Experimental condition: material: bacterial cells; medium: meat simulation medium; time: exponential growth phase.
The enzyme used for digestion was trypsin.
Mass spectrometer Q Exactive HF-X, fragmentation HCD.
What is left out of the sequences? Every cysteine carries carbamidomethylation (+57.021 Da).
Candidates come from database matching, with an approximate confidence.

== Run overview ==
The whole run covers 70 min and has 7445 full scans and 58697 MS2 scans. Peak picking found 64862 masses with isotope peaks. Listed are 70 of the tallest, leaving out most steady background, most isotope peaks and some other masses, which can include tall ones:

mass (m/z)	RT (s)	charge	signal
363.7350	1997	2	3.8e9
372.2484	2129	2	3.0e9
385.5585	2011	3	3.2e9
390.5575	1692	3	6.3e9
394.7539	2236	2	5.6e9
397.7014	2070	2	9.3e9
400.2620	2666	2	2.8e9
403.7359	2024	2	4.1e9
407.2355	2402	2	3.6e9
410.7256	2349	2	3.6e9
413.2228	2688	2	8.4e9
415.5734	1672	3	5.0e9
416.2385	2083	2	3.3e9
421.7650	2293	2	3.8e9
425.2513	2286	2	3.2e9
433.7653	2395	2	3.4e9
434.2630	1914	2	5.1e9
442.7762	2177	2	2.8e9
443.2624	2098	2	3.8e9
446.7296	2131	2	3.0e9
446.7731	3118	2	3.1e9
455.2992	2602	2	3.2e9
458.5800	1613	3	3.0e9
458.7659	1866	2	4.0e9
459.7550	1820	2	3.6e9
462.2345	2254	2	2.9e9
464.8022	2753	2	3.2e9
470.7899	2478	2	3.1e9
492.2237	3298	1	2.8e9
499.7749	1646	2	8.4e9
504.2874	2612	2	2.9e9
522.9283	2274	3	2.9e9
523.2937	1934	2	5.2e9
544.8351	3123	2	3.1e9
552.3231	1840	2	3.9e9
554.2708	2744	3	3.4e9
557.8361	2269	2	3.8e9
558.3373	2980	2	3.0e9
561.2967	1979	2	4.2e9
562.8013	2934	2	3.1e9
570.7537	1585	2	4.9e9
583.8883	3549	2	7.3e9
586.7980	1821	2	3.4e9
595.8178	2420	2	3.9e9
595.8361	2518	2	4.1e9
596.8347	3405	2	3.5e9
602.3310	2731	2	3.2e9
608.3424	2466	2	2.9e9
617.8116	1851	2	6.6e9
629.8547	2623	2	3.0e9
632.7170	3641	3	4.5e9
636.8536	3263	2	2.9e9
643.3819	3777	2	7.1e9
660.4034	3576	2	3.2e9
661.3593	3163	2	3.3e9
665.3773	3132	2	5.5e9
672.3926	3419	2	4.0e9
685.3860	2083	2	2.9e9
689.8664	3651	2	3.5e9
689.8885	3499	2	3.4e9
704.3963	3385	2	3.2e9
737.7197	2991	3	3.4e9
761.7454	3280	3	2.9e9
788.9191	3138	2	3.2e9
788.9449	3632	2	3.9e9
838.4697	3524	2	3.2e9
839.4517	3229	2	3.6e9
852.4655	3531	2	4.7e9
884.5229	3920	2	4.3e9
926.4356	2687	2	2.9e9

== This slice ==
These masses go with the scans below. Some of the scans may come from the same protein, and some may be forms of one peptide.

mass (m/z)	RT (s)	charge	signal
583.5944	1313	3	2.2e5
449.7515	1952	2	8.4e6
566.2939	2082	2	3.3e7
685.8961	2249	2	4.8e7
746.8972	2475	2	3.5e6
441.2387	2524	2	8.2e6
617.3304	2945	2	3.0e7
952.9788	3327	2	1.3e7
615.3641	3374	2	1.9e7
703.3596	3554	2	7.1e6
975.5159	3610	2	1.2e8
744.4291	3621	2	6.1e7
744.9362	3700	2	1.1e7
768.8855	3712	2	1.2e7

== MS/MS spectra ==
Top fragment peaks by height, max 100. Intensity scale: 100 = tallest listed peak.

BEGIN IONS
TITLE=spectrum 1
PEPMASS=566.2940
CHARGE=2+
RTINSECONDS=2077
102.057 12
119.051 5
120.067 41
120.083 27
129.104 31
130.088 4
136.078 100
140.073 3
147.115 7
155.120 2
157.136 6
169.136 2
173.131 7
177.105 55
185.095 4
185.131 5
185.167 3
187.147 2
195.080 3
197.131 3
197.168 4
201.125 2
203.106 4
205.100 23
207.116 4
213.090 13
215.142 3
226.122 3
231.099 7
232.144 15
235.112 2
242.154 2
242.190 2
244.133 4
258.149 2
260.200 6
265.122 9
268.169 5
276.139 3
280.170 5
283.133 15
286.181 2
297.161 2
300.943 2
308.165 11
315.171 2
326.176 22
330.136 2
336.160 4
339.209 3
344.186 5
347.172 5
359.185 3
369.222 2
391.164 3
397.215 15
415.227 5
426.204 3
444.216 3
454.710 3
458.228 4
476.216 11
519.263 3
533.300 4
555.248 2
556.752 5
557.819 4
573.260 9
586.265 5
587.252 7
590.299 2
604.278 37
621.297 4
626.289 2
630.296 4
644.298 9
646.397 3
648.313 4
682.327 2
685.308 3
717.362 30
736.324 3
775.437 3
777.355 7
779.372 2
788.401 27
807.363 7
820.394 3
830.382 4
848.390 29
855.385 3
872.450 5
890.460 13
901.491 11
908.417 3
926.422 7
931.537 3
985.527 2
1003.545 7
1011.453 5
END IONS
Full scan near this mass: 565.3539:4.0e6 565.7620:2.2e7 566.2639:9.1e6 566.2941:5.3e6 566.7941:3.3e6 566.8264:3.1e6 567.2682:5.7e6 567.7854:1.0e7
Putative IDs:
1. ETLAIQEDGR (very strong)
From: Toxic anion resistance protein (yaaN, A0A1D2LUV1)
Assigned peaks: 102.057 [a1], 203.106 [a2], 213.090 [b2-H2O], 231.099 [b2], 232.144 [y2], 268.169 [int TLA-H2O], 286.181 [int TLA], 326.176 [b3-H2O], 344.186 [b3], 347.172 [y3], 359.185 [y6 2+], 397.215 [b4-H2O], 415.227 [b4], 476.216 [y4], 586.265 [y5-H2O], 587.252 [y5-NH3], 604.278 [y5], 717.362 [y6], 788.401 [y7], 901.491 [y8]
Looks chimeric with: KIDEIGSEIK/2 at m/z 566.32, with 147.115 [y1], 242.190 [b2], 260.200 [y2], 533.300 [y5], 872.450 [b8], 890.460 [y8], 1003.545 [y9]

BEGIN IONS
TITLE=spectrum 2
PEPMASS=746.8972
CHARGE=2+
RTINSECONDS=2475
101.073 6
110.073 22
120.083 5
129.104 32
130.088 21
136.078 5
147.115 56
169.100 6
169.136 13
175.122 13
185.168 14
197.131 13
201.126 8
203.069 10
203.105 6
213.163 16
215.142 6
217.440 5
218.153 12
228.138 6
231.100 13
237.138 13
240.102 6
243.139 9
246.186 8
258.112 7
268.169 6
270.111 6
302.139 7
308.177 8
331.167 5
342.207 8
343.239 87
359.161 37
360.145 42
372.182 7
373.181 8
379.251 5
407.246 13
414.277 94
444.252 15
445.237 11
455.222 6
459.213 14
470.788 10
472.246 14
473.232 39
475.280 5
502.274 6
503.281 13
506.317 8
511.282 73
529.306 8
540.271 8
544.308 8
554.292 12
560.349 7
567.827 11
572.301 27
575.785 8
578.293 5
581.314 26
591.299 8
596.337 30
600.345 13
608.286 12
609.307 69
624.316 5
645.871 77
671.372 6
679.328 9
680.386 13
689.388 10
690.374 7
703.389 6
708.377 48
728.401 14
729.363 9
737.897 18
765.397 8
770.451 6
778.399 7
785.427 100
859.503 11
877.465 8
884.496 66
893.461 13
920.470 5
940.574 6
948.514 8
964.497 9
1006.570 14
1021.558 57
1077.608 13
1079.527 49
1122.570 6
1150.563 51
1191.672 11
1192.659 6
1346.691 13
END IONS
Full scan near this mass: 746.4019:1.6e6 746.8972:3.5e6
Putative IDs:
1. SDVGLHVGQADAPVK (strong)
From: Thioredoxin (CNY62_03225, A0A1D2L707)
Assigned peaks: 101.073 [immonium Q], 110.073 [immonium H], 129.104 [y1-H2O], 130.088 [y1-NH3], 147.115 [y1], 169.100 [int AP], 169.136 [int PV-CO], 197.131 [int PV], 203.069 [b2], 237.138 [int HV], 246.186 [y2], 258.112 [int ADA], 268.169 [int APV], 302.139 [b3], 308.177 [int GLH], 331.167 [a4], 343.239 [y3], 359.161 [b4], 407.246 [int VGLH], 414.277 [y4], 444.252 [a5], 472.246 [b5], 502.274 [y10-H2O 2+], 511.282 [y10 2+], 529.306 [y5], 540.271 [b11 2+], 567.827 [y11 2+], 575.785 [b12 2+], 581.314 [a6], 591.299 [b6-H2O], 596.337 [y12 2+], 600.345 [y6], 609.307 [b6], 624.316 [b13 2+], 645.871 [y13 2+], 680.386 [a7], 703.389 [y14 2+], 708.377 [b7], 728.401 [y7], 737.897 [prec-H2O 2+], 765.397 [b8], 785.427 [y8], 884.496 [y9], 893.461 [b9], 964.497 [b10], 1021.558 [y10], 1079.527 [b11], 1122.570 [a12], 1150.563 [b12], 1191.672 [y12], 1346.691 [b14]

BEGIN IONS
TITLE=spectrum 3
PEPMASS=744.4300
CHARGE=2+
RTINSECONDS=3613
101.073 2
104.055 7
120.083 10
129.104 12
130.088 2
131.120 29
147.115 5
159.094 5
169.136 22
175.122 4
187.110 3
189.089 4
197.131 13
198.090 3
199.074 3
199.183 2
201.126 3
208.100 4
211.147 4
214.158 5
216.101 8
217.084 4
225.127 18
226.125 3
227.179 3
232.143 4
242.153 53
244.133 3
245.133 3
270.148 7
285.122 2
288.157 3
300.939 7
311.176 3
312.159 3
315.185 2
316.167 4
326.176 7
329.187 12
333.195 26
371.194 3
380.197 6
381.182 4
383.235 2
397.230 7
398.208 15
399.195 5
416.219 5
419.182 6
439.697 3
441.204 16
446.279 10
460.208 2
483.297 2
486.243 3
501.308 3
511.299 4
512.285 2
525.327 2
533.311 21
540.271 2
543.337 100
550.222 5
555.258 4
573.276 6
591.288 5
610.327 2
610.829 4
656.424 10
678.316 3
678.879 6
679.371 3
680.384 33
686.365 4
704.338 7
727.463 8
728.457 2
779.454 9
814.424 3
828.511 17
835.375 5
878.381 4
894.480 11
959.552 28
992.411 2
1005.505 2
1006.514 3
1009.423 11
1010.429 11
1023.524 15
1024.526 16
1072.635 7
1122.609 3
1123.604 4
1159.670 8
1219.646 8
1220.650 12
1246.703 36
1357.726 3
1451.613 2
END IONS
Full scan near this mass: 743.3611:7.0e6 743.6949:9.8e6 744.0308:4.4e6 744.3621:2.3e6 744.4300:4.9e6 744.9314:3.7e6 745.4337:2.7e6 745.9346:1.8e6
Putative IDs:
1. IQSSIMTAIPLWK (very strong)
From: Toxic anion resistance protein (yaaN, A0A1D2LUV1)
Assigned peaks: 101.073 [immonium Q], 104.055 [immonium M], 129.104 [y1-H2O], 130.088 [y1-NH3], 147.115 [y1], 159.094 [immonium W], 198.090 [int QS-H2O], 201.126 [int SI], 211.147 [int IP], 214.158 [a2], 216.101 [int QS], 225.127 [b2-NH3], 242.153 [b2], 245.133 [int IM], 311.176 [b3-H2O], 312.159 [b3-NH3], 315.185 [y2-H2O], 316.167 [y2-NH3], 329.187 [b3], 333.195 [y2], 383.235 [int TAIP], 397.230 [int PLW], 398.208 [b4-H2O], 399.195 [b4-NH3], 416.219 [b4], 446.279 [y3], 511.299 [b5-H2O], 525.327 [y4-H2O], 543.337 [y4], 656.424 [y5], 678.879 [y12-H2O 2+], 679.371 [y12-NH3 2+], 727.463 [y6], 814.424 [b8-H2O], 828.511 [y7], 959.552 [y8], 1072.635 [y9], 1159.670 [y10], 1246.703 [y11], 1357.726 [y12-NH3]

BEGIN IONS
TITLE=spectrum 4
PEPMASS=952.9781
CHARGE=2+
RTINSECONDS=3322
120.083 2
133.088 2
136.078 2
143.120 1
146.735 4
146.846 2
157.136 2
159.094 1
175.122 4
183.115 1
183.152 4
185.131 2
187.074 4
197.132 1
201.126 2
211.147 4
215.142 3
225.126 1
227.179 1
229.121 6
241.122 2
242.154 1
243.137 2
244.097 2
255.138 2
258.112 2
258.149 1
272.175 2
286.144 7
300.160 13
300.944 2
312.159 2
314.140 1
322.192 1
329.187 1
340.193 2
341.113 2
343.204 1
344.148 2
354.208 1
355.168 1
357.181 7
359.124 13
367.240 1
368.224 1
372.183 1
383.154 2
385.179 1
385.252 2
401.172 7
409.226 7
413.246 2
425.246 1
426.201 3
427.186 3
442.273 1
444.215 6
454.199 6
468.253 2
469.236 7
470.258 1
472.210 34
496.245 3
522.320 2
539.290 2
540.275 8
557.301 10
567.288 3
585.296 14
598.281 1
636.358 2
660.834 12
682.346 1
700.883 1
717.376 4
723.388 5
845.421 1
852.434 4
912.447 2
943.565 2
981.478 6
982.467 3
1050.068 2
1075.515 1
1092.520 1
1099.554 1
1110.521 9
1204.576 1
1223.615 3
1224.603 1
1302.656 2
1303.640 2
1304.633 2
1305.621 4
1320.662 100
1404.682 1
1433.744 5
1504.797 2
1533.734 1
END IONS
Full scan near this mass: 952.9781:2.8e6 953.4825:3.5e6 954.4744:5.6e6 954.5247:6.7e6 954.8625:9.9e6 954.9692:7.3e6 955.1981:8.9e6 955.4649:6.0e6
Putative IDs:
1. GDIDALPIEEESNISFR (very strong)
From: Amidohydrolase (CNY62_06760, A0A1D2LSW8)
Assigned peaks: 120.083 [immonium F], 157.136 [int AL-CO], 175.122 [y1], 183.115 [int IS-H2O], 183.152 [int LP-CO], 185.131 [int AL], 187.074 [int DA], 201.126 [int IS], 211.147 [int LP], 215.142 [int IE-CO], 225.126 [int IE-H2O], 229.121 [int DI], 243.137 [int IE], 258.149 [a3], 286.144 [b3], 300.160 [int IDA], 322.192 [y2], 340.193 [int PIE], 344.148 [int DID], 372.183 [int IEE], 401.172 [b4], 409.226 [y3], 413.246 [int IDAL], 444.215 [a5], 454.199 [b5-H2O], 469.236 [int PIEE], 472.210 [b5], 557.301 [a6], 567.288 [b6-H2O], 585.296 [b6], 598.281 [int PIEEE], 636.358 [y5], 660.834 [y11 2+], 682.346 [b7], 717.376 [y12 2+], 723.388 [y6], 852.434 [y7], 981.478 [y8], 1092.520 [y9-H2O], 1110.521 [y9], 1223.615 [y10], 1302.656 [y11-H2O], 1303.640 [y11-NH3], 1304.633 [y11-NH3 isotope], 1320.662 [y11], 1433.744 [y12], 1504.797 [y13]

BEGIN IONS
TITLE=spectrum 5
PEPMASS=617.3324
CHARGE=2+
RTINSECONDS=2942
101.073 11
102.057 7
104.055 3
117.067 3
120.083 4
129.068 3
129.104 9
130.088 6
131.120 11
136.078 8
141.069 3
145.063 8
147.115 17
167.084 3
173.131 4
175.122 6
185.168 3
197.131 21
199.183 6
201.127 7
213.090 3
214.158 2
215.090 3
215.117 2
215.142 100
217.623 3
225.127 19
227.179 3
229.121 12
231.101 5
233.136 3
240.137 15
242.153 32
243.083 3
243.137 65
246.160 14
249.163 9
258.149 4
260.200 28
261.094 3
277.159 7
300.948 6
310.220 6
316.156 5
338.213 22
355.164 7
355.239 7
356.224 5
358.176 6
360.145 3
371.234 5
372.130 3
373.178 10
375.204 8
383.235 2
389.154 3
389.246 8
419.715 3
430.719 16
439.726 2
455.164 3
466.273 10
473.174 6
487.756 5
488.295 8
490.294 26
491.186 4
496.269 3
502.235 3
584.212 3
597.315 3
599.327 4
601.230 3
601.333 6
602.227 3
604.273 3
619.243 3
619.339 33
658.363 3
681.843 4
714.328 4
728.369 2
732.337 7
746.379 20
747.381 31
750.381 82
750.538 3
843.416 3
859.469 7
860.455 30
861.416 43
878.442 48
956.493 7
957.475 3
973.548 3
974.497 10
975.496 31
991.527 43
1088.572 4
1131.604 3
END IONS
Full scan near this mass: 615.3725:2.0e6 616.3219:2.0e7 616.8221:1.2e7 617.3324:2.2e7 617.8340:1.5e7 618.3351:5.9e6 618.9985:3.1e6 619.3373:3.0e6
Putative IDs:
1. ELLQMETELK (very strong)
From: Toxic anion resistance protein (yaaN, A0A1D2LUV1)
Assigned peaks: 101.073 [immonium Q], 102.057 [a1], 104.055 [immonium M], 129.104 [y1-H2O], 130.088 [y1-NH3], 147.115 [y1], 199.183 [int LL-CO], 213.090 [int ET-H2O], 214.158 [int LQ-CO], 215.142 [a2], 225.127 [b2-H2O], 227.179 [int LL], 231.101 [int ET], 242.153 [int LQ], 243.083 [int ME-H2O], 243.137 [b2], 260.200 [y2], 261.094 [int ME], 338.213 [b3-H2O], 355.239 [int LLQ], 356.224 [b3], 360.145 [int ETE], 371.234 [y3-H2O], 389.154 [int QME], 389.246 [y3], 430.719 [y7-H2O 2+], 439.726 [y7 2+], 466.273 [b4-H2O], 487.756 [y8-NH3 2+], 490.294 [y4], 491.186 [int METE], 496.269 [y8 2+], 597.315 [b5-H2O], 601.333 [y5-H2O], 619.339 [y5], 750.381 [y6], 861.416 [y7-NH3], 878.442 [y7], 974.497 [y8-NH3], 991.527 [y8]

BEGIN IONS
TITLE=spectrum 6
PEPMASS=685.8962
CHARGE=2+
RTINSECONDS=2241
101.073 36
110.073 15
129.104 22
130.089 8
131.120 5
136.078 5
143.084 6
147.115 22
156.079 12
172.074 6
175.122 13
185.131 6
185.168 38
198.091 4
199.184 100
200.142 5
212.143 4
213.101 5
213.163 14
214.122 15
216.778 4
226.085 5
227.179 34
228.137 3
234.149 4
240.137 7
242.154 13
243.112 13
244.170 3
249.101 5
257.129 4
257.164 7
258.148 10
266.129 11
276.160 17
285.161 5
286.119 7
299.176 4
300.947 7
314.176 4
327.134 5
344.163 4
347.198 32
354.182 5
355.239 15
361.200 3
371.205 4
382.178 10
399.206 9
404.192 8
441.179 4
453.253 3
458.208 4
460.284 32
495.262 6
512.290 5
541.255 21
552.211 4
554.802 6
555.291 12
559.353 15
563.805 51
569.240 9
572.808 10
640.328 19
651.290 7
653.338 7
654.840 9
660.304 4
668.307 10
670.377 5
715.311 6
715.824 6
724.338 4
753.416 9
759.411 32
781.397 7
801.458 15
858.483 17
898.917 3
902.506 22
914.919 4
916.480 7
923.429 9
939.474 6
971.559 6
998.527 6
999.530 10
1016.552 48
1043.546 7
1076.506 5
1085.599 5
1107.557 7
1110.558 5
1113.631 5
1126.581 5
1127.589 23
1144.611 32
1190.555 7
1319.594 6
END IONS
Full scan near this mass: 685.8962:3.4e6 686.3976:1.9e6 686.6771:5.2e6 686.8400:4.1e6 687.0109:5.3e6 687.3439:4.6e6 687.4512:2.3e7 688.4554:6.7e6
Putative IDs:
1. LIQNTNQVLAEK (very strong)
From: Toxic anion resistance protein (yaaN, A0A1D2LUV1)
Assigned peaks: 101.073 [immonium Q], 129.104 [y1-H2O], 130.089 [y1-NH3], 147.115 [y1], 185.131 [int LA], 199.184 [a2], 200.142 [int QV-CO], 227.179 [b2], 228.137 [int QV], 242.154 [int IQ], 243.112 [int QN], 258.148 [y2-H2O], 276.160 [y2], 314.176 [int LAE], 344.163 [int QNT], 347.198 [y3], 355.239 [b3], 458.208 [int QNTN], 460.284 [y4], 559.353 [y5], 563.805 [y10-H2O 2+], 572.808 [y10 2+], 801.458 [y7], 902.506 [y8], 999.530 [y9-NH3], 1016.552 [y9], 1127.589 [y10-NH3], 1144.611 [y10]
Looks chimeric with: IVNGNIQENCYIVHNDR/3 at m/z 686.68, with 175.122 [y1], 213.163 [b2], 404.192 [y3], 541.255 [y4], 640.328 [y5], 753.416 [y6], 916.480 [y7], 1076.506 [y8], 1190.555 [y9], 1319.594 [y10]

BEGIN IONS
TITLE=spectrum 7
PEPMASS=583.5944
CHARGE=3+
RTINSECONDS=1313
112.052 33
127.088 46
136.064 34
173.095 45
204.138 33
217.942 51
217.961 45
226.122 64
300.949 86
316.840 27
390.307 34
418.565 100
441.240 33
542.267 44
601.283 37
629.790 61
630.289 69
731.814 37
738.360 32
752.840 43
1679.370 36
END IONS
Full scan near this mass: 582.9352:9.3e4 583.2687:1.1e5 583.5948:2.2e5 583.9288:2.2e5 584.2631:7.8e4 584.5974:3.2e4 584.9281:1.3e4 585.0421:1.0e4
Putative IDs: no peptide assigned

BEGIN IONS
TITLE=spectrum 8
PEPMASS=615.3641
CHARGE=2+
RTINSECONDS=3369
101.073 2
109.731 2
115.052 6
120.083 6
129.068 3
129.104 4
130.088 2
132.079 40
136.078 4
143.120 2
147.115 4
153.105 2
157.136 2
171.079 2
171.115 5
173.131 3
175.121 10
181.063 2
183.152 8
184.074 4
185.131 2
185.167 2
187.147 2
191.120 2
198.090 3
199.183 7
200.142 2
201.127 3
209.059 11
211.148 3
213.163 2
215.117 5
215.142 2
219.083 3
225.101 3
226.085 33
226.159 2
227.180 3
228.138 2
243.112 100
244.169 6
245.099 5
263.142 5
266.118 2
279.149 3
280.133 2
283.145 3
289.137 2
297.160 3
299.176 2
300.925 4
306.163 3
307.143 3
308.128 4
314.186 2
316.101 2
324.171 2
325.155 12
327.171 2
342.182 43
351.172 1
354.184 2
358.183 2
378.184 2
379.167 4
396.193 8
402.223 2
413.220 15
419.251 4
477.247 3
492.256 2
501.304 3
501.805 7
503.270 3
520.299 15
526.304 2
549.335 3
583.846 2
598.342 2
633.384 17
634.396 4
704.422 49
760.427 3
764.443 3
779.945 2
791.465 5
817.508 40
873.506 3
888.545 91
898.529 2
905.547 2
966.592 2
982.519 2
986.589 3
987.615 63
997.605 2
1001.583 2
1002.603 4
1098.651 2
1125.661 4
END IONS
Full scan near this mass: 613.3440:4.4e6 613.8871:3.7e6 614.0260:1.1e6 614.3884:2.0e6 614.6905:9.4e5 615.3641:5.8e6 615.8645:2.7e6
Putative IDs:
1. NQVAIALTLMR (very strong)
From: Toxic anion resistance protein (yaaN, A0A1D2LUV1)
Assigned peaks: 101.073 [immonium Q], 143.120 [int VA-CO], 157.136 [int AI-CO], 171.115 [int VA], 175.121 [y1], 185.131 [int AI], 187.147 [int LT-CO], 200.142 [int QV-CO], 215.117 [a2], 215.142 [int LT], 225.101 [b2-H2O], 226.085 [b2-NH3], 228.138 [int QV], 243.112 [b2], 289.137 [y2-NH3], 299.176 [int QVA], 306.163 [y2], 314.186 [a3], 324.171 [b3-H2O], 325.155 [b3-NH3], 342.182 [b3], 396.193 [b4-NH3], 402.223 [y3-NH3], 413.220 [b4], 419.251 [y3], 503.270 [y4-NH3], 520.299 [y4], 526.304 [b5], 549.335 [y10-H2O 2+], 633.384 [y5], 704.422 [y6], 817.508 [y7], 888.545 [y8], 987.615 [y9], 1098.651 [y10-NH3]

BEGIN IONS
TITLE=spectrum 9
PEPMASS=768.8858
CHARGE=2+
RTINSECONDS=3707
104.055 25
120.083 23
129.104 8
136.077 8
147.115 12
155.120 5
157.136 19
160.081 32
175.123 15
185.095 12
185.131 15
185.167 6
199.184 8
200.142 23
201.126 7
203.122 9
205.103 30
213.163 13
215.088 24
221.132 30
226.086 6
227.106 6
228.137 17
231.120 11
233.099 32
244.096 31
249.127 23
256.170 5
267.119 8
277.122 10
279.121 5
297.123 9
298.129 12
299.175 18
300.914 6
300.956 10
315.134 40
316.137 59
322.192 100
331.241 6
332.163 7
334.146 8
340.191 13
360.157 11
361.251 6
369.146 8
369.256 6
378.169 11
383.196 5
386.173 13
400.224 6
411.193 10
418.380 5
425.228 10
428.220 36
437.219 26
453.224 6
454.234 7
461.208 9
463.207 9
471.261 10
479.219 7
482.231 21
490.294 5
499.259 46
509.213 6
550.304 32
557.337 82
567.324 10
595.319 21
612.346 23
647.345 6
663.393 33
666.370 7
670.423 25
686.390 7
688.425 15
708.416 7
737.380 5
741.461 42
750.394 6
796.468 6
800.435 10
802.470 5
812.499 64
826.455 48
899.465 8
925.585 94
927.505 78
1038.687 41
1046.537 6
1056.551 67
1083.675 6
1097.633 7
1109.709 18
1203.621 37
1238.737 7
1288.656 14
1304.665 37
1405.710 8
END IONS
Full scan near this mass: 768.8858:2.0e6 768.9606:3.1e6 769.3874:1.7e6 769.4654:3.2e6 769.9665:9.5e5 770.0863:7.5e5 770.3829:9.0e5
Putative IDs:
1. MTTFETYLIDFR (very strong)
From: Amidohydrolase (CNY62_06760, A0A1D2LSW8)
Assigned peaks: 104.055 [immonium M], 120.083 [immonium F], 136.077 [immonium Y], 175.123 [y1], 205.103 [a2], 215.088 [b2-H2O], 233.099 [b2], 316.137 [b3-H2O], 322.192 [y2], 334.146 [b3], 360.157 [int TFE-H2O], 378.169 [int TFE], 437.219 [y3], 463.207 [b4-H2O], 479.219 [int TTFE], 550.304 [y4], 663.393 [y5], 826.455 [y6], 927.505 [y7], 1056.551 [y8], 1203.621 [y9], 1304.665 [y10], 1405.710 [y11]
Looks chimeric with: ALNEAIIAALPELAK/2 at m/z 768.96, with 147.115 [y1], 185.131 [b2], 299.175 [b3], 428.220 [b4], 499.259 [b5], 557.337 [y5], 612.346 [b6], 670.423 [y6], 741.461 [y7], 796.468 [b8], 812.499 [y8], 925.585 [y9], 1109.709 [y11]

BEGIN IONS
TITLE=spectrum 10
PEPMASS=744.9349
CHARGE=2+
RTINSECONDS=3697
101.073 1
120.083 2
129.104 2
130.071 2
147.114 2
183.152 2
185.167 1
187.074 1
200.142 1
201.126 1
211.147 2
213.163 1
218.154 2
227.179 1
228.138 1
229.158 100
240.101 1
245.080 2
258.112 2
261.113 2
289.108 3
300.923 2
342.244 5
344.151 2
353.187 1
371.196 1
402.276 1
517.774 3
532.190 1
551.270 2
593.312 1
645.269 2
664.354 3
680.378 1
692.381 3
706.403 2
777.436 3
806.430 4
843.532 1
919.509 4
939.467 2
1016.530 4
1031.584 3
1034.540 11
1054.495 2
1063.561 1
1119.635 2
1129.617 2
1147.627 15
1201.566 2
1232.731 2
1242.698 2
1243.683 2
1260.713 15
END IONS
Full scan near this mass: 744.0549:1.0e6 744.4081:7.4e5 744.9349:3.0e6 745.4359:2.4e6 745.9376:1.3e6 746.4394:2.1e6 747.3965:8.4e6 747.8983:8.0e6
Putative IDs:
1. EQLIAHNIDILPL (very strong)
From: Amidohydrolase (CNY62_06760, A0A1D2LSW8)
Assigned peaks: 101.073 [immonium Q], 200.142 [int NI-CO], 211.147 [y2-H2O], 227.179 [int LI], 228.138 [int NI], 229.158 [y2], 240.101 [b2-H2O], 258.112 [b2], 342.244 [y3], 353.187 [b3-H2O], 371.196 [b3], 517.774 [b9 2+], 692.381 [b6], 806.430 [b7], 919.509 [b8], 1016.530 [b9-H2O], 1034.540 [b9], 1119.635 [a10], 1129.617 [b10-H2O], 1147.627 [b10], 1242.698 [b11-H2O], 1243.683 [b11-NH3], 1260.713 [b11]

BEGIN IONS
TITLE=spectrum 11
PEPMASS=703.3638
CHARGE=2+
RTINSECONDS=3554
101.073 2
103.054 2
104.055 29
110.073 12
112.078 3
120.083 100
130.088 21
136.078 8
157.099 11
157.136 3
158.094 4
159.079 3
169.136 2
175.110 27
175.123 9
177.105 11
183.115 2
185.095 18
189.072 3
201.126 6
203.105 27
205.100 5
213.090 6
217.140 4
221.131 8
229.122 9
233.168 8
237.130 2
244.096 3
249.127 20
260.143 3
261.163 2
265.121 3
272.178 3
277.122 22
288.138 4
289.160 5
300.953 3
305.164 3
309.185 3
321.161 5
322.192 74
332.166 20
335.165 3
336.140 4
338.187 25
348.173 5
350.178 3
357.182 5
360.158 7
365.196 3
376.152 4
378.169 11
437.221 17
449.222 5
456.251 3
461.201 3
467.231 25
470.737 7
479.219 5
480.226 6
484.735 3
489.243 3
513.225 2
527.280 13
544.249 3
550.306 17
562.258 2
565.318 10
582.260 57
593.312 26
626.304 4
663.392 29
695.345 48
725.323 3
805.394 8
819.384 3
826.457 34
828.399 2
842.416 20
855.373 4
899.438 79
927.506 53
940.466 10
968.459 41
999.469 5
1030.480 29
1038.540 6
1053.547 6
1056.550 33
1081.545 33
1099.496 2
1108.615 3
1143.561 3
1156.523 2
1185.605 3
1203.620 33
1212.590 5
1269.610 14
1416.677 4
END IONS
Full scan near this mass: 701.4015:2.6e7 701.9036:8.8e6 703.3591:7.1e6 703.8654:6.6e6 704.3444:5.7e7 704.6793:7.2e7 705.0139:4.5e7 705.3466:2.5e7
Relative to scan 9, the neutral mass is about 131.04 Da lighter. Recurring here: scan 9's y2, y3, y4, y5, y6, y7, y8 and y9. Shifted by that mass: scan 9's b3 to 203.105 (b2 here).
Putative IDs:
1. TTFETYLIDFR (very strong)
From: Amidohydrolase (CNY62_06760, A0A1D2LSW8)
Assigned peaks: 120.083 [immonium F], 136.078 [immonium Y], 158.094 [y1-NH3], 175.110 [a2], 175.123 [y1], 185.095 [b2-H2O], 201.126 [int ID-CO], 203.105 [b2], 221.131 [int TF-CO], 229.122 [int ID], 249.127 [int TF], 265.121 [int TY], 277.122 [int FE], 305.164 [y2-NH3], 322.192 [y2], 332.166 [b3-H2O], 350.178 [b3], 360.158 [int TFE-H2O], 378.169 [int TFE], 437.221 [y3], 479.219 [b4], 550.306 [y4], 562.258 [b5-H2O], 593.312 [y9-H2O 2+], 663.392 [y5], 725.323 [b6-H2O], 826.457 [y6], 927.506 [y7], 1038.540 [y8-H2O], 1056.550 [y8], 1185.605 [y9-H2O], 1203.620 [y9]

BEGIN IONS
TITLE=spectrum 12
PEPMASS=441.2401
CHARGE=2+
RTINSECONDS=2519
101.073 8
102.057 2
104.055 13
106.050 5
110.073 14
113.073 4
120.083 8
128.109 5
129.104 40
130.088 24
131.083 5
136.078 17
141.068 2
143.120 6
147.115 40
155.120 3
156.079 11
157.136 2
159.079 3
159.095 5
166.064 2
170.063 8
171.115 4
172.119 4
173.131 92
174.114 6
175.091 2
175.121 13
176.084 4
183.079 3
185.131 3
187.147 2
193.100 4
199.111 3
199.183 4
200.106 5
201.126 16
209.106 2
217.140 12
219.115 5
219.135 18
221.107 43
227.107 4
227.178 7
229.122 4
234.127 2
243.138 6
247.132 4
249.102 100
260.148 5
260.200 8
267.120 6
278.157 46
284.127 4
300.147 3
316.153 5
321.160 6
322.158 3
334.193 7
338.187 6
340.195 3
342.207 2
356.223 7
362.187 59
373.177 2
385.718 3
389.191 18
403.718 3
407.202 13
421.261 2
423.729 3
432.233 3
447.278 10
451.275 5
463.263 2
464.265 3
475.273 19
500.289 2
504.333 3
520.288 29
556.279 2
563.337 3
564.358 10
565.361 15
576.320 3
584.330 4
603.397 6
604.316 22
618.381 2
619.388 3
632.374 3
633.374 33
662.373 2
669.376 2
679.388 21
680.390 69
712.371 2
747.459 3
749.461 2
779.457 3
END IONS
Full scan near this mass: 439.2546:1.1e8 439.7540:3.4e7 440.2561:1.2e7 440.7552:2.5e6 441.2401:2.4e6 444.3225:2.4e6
Putative IDs:
1. (-17.03)-QHLLEMK (strong)
From: Toxic anion resistance protein (yaaN, A0A1D2LUV1)
Assigned peaks: 101.073 [immonium Q], 102.057 [immonium E], 104.055 [immonium M], 110.073 [immonium H], 129.104 [y1-H2O], 130.088 [y1-NH3], 147.115 [y1], 199.183 [int LL-CO], 221.107 [a2], 227.178 [int LL], 243.138 [int LE], 249.102 [b2], 260.148 [y2-H2O], 278.157 [y2], 334.193 [a3], 356.223 [int LLE], 362.187 [b3], 385.718 [y6 2+], 389.191 [y3-H2O], 407.202 [y3], 432.233 [prec-H2O 2+], 447.278 [a4], 475.273 [b4], 520.288 [y4], 576.320 [a5], 604.316 [b5], 633.374 [y5]
Looks chimeric with: TVDLIYR/2 at m/z 440.26, with 175.121 [y1], 201.126 [b2], 316.153 [b3], 338.187 [y2], 451.275 [y3], 564.358 [y4], 679.388 [y5]

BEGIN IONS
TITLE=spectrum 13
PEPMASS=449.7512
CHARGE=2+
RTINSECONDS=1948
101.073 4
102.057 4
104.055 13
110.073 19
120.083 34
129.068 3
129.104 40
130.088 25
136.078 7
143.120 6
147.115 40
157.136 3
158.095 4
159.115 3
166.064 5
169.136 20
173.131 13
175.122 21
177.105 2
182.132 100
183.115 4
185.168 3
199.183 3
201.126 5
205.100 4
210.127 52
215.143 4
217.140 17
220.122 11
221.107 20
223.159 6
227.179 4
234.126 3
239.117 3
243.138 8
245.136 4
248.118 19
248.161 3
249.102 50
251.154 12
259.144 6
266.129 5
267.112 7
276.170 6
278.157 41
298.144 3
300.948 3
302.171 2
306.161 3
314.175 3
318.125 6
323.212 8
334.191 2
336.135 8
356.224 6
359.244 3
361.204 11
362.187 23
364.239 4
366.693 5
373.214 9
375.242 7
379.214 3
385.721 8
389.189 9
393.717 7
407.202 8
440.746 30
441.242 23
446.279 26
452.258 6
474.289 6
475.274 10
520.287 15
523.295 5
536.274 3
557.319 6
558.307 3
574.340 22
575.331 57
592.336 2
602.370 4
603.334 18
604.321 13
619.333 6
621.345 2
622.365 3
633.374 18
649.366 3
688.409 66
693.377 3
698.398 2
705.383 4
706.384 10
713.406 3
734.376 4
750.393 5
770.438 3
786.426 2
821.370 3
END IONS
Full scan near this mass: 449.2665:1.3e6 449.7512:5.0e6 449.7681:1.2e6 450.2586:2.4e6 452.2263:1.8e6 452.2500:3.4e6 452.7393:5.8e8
Compared with scan 12, this peptide measures about 17.02 Da heavier. The peaks in common include scan 12's y1, y2, y3, y4, y5 and y6 2+. Moved by the same mass: that scan's b2 to 266.129, b3 to 379.214, b5 to 621.345.
Putative IDs:
1. QHLLEMK (very strong)
From: Toxic anion resistance protein (yaaN, A0A1D2LUV1)
Assigned peaks: 101.073 [a1], 102.057 [immonium E], 104.055 [immonium M], 110.073 [immonium H], 129.104 [y1-H2O], 130.088 [y1-NH3], 147.115 [y1], 248.118 [b2-H2O], 249.102 [b2-NH3], 266.129 [b2], 278.157 [y2], 302.171 [b5-H2O 2+], 356.224 [int LLE], 361.204 [b3-H2O], 362.187 [b3-NH3], 364.239 [int HLL], 379.214 [b3], 385.721 [y6 2+], 389.189 [y3-H2O], 407.202 [y3], 440.746 [prec-H2O 2+], 441.242 [prec-NH3 2+], 474.289 [b4-H2O], 475.274 [b4-NH3], 520.287 [y4], 603.334 [b5-H2O], 604.321 [b5-NH3], 621.345 [b5], 633.374 [y5], 734.376 [b6-H2O], 770.438 [y6]

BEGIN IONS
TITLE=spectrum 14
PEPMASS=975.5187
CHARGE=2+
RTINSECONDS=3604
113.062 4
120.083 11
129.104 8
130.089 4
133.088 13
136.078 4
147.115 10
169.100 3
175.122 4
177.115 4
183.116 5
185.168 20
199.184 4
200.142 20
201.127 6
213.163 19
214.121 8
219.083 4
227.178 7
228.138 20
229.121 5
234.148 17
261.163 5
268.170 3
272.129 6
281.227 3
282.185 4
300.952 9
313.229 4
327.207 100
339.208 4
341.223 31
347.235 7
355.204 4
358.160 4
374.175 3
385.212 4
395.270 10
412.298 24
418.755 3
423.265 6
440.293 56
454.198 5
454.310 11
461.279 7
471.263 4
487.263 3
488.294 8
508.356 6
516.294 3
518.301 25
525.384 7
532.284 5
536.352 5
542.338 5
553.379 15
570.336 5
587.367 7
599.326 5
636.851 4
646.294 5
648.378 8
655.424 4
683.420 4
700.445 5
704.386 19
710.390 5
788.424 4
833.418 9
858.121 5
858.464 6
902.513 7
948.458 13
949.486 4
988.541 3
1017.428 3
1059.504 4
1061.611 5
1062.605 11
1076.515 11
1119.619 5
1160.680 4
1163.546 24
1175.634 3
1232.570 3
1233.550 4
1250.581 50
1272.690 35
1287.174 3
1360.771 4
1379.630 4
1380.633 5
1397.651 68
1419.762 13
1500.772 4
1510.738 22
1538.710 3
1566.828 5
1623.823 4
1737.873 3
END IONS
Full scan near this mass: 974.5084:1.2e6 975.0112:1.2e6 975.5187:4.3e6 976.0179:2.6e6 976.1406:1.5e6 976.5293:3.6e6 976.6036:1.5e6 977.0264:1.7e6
Putative IDs:
1. IVNLLFSSQDEWGNLSK (very strong)
From: Thioredoxin (CNY62_03225, A0A1D2L707)
Assigned peaks: 120.083 [immonium F], 129.104 [y1-H2O], 130.089 [y1-NH3], 147.115 [y1], 183.116 [int LS-H2O], 185.168 [a2], 199.184 [int LL-CO], 200.142 [int NL-CO], 201.127 [int LS], 213.163 [b2], 214.121 [int VN], 227.178 [int LL], 228.138 [int NL], 234.148 [y2], 261.163 [int LF], 327.207 [b3], 341.223 [int NLL], 347.235 [y3], 412.298 [a4], 423.265 [b4-NH3], 440.293 [b4], 461.279 [y4], 488.294 [int NLLF], 518.301 [y5], 525.384 [a5], 536.352 [b5-NH3], 553.379 [b5], 683.420 [b6-NH3], 700.445 [b6], 704.386 [y6], 948.458 [y8], 1076.515 [y9], 1163.546 [y10], 1232.570 [y11-H2O], 1233.550 [y11-NH3], 1250.581 [y11], 1379.630 [y12-H2O], 1380.633 [y12-NH3], 1397.651 [y12], 1510.738 [y13], 1623.823 [y14], 1737.873 [y15]
Looks chimeric with: EAALFFPSGTMAQQIALR/2 at m/z 976.02, with 175.122 [y1], 272.129 [b3], 385.212 [b4], 532.284 [b5], 1175.634 [y11], 1272.690 [y12], 1419.762 [y13], 1566.828 [y14]

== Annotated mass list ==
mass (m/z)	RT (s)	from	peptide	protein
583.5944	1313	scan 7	not assigned	-
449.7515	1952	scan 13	QHLLEMK	yaaN
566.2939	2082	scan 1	ETLAIQEDGR	yaaN
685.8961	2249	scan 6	LIQNTNQVLAEK	yaaN
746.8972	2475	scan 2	SDVGLHVGQADAPVK	Thioredoxin (A0A1D2L707)
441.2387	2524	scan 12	(-17.03)-QHLLEMK	yaaN
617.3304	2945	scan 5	ELLQMETELK	yaaN
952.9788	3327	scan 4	GDIDALPIEEESNISFR	Amidohydrolase (A0A1D2LSW8)
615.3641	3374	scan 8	NQVAIALTLMR	yaaN
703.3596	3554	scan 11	TTFETYLIDFR	Amidohydrolase (A0A1D2LSW8)
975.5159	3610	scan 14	IVNLLFSSQDEWGNLSK	Thioredoxin (A0A1D2L707)
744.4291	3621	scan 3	IQSSIMTAIPLWK	yaaN
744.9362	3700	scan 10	EQLIAHNIDILPL	Amidohydrolase (A0A1D2LSW8)
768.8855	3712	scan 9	MTTFETYLIDFR	Amidohydrolase (A0A1D2LSW8)

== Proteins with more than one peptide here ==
- Scans 1, 3, 5, 6, 8, 12 and 13: 6 peptides of Toxic anion resistance protein (yaaN, A0A1D2LUV1). These scans cover residues 260-295, 355-364 and 373-389 of its 389 residues.
- Scans 2 and 14: 2 peptides of Thioredoxin (CNY62_03225, A0A1D2L707). These scans cover residues 7-21 and 87-103 of its 171 residues.
- Scans 4, 9, 10 and 11: 4 peptides of Amidohydrolase (CNY62_06760, A0A1D2LSW8). These scans cover residues 1-12, 34-46 and 69-85 of its 380 residues.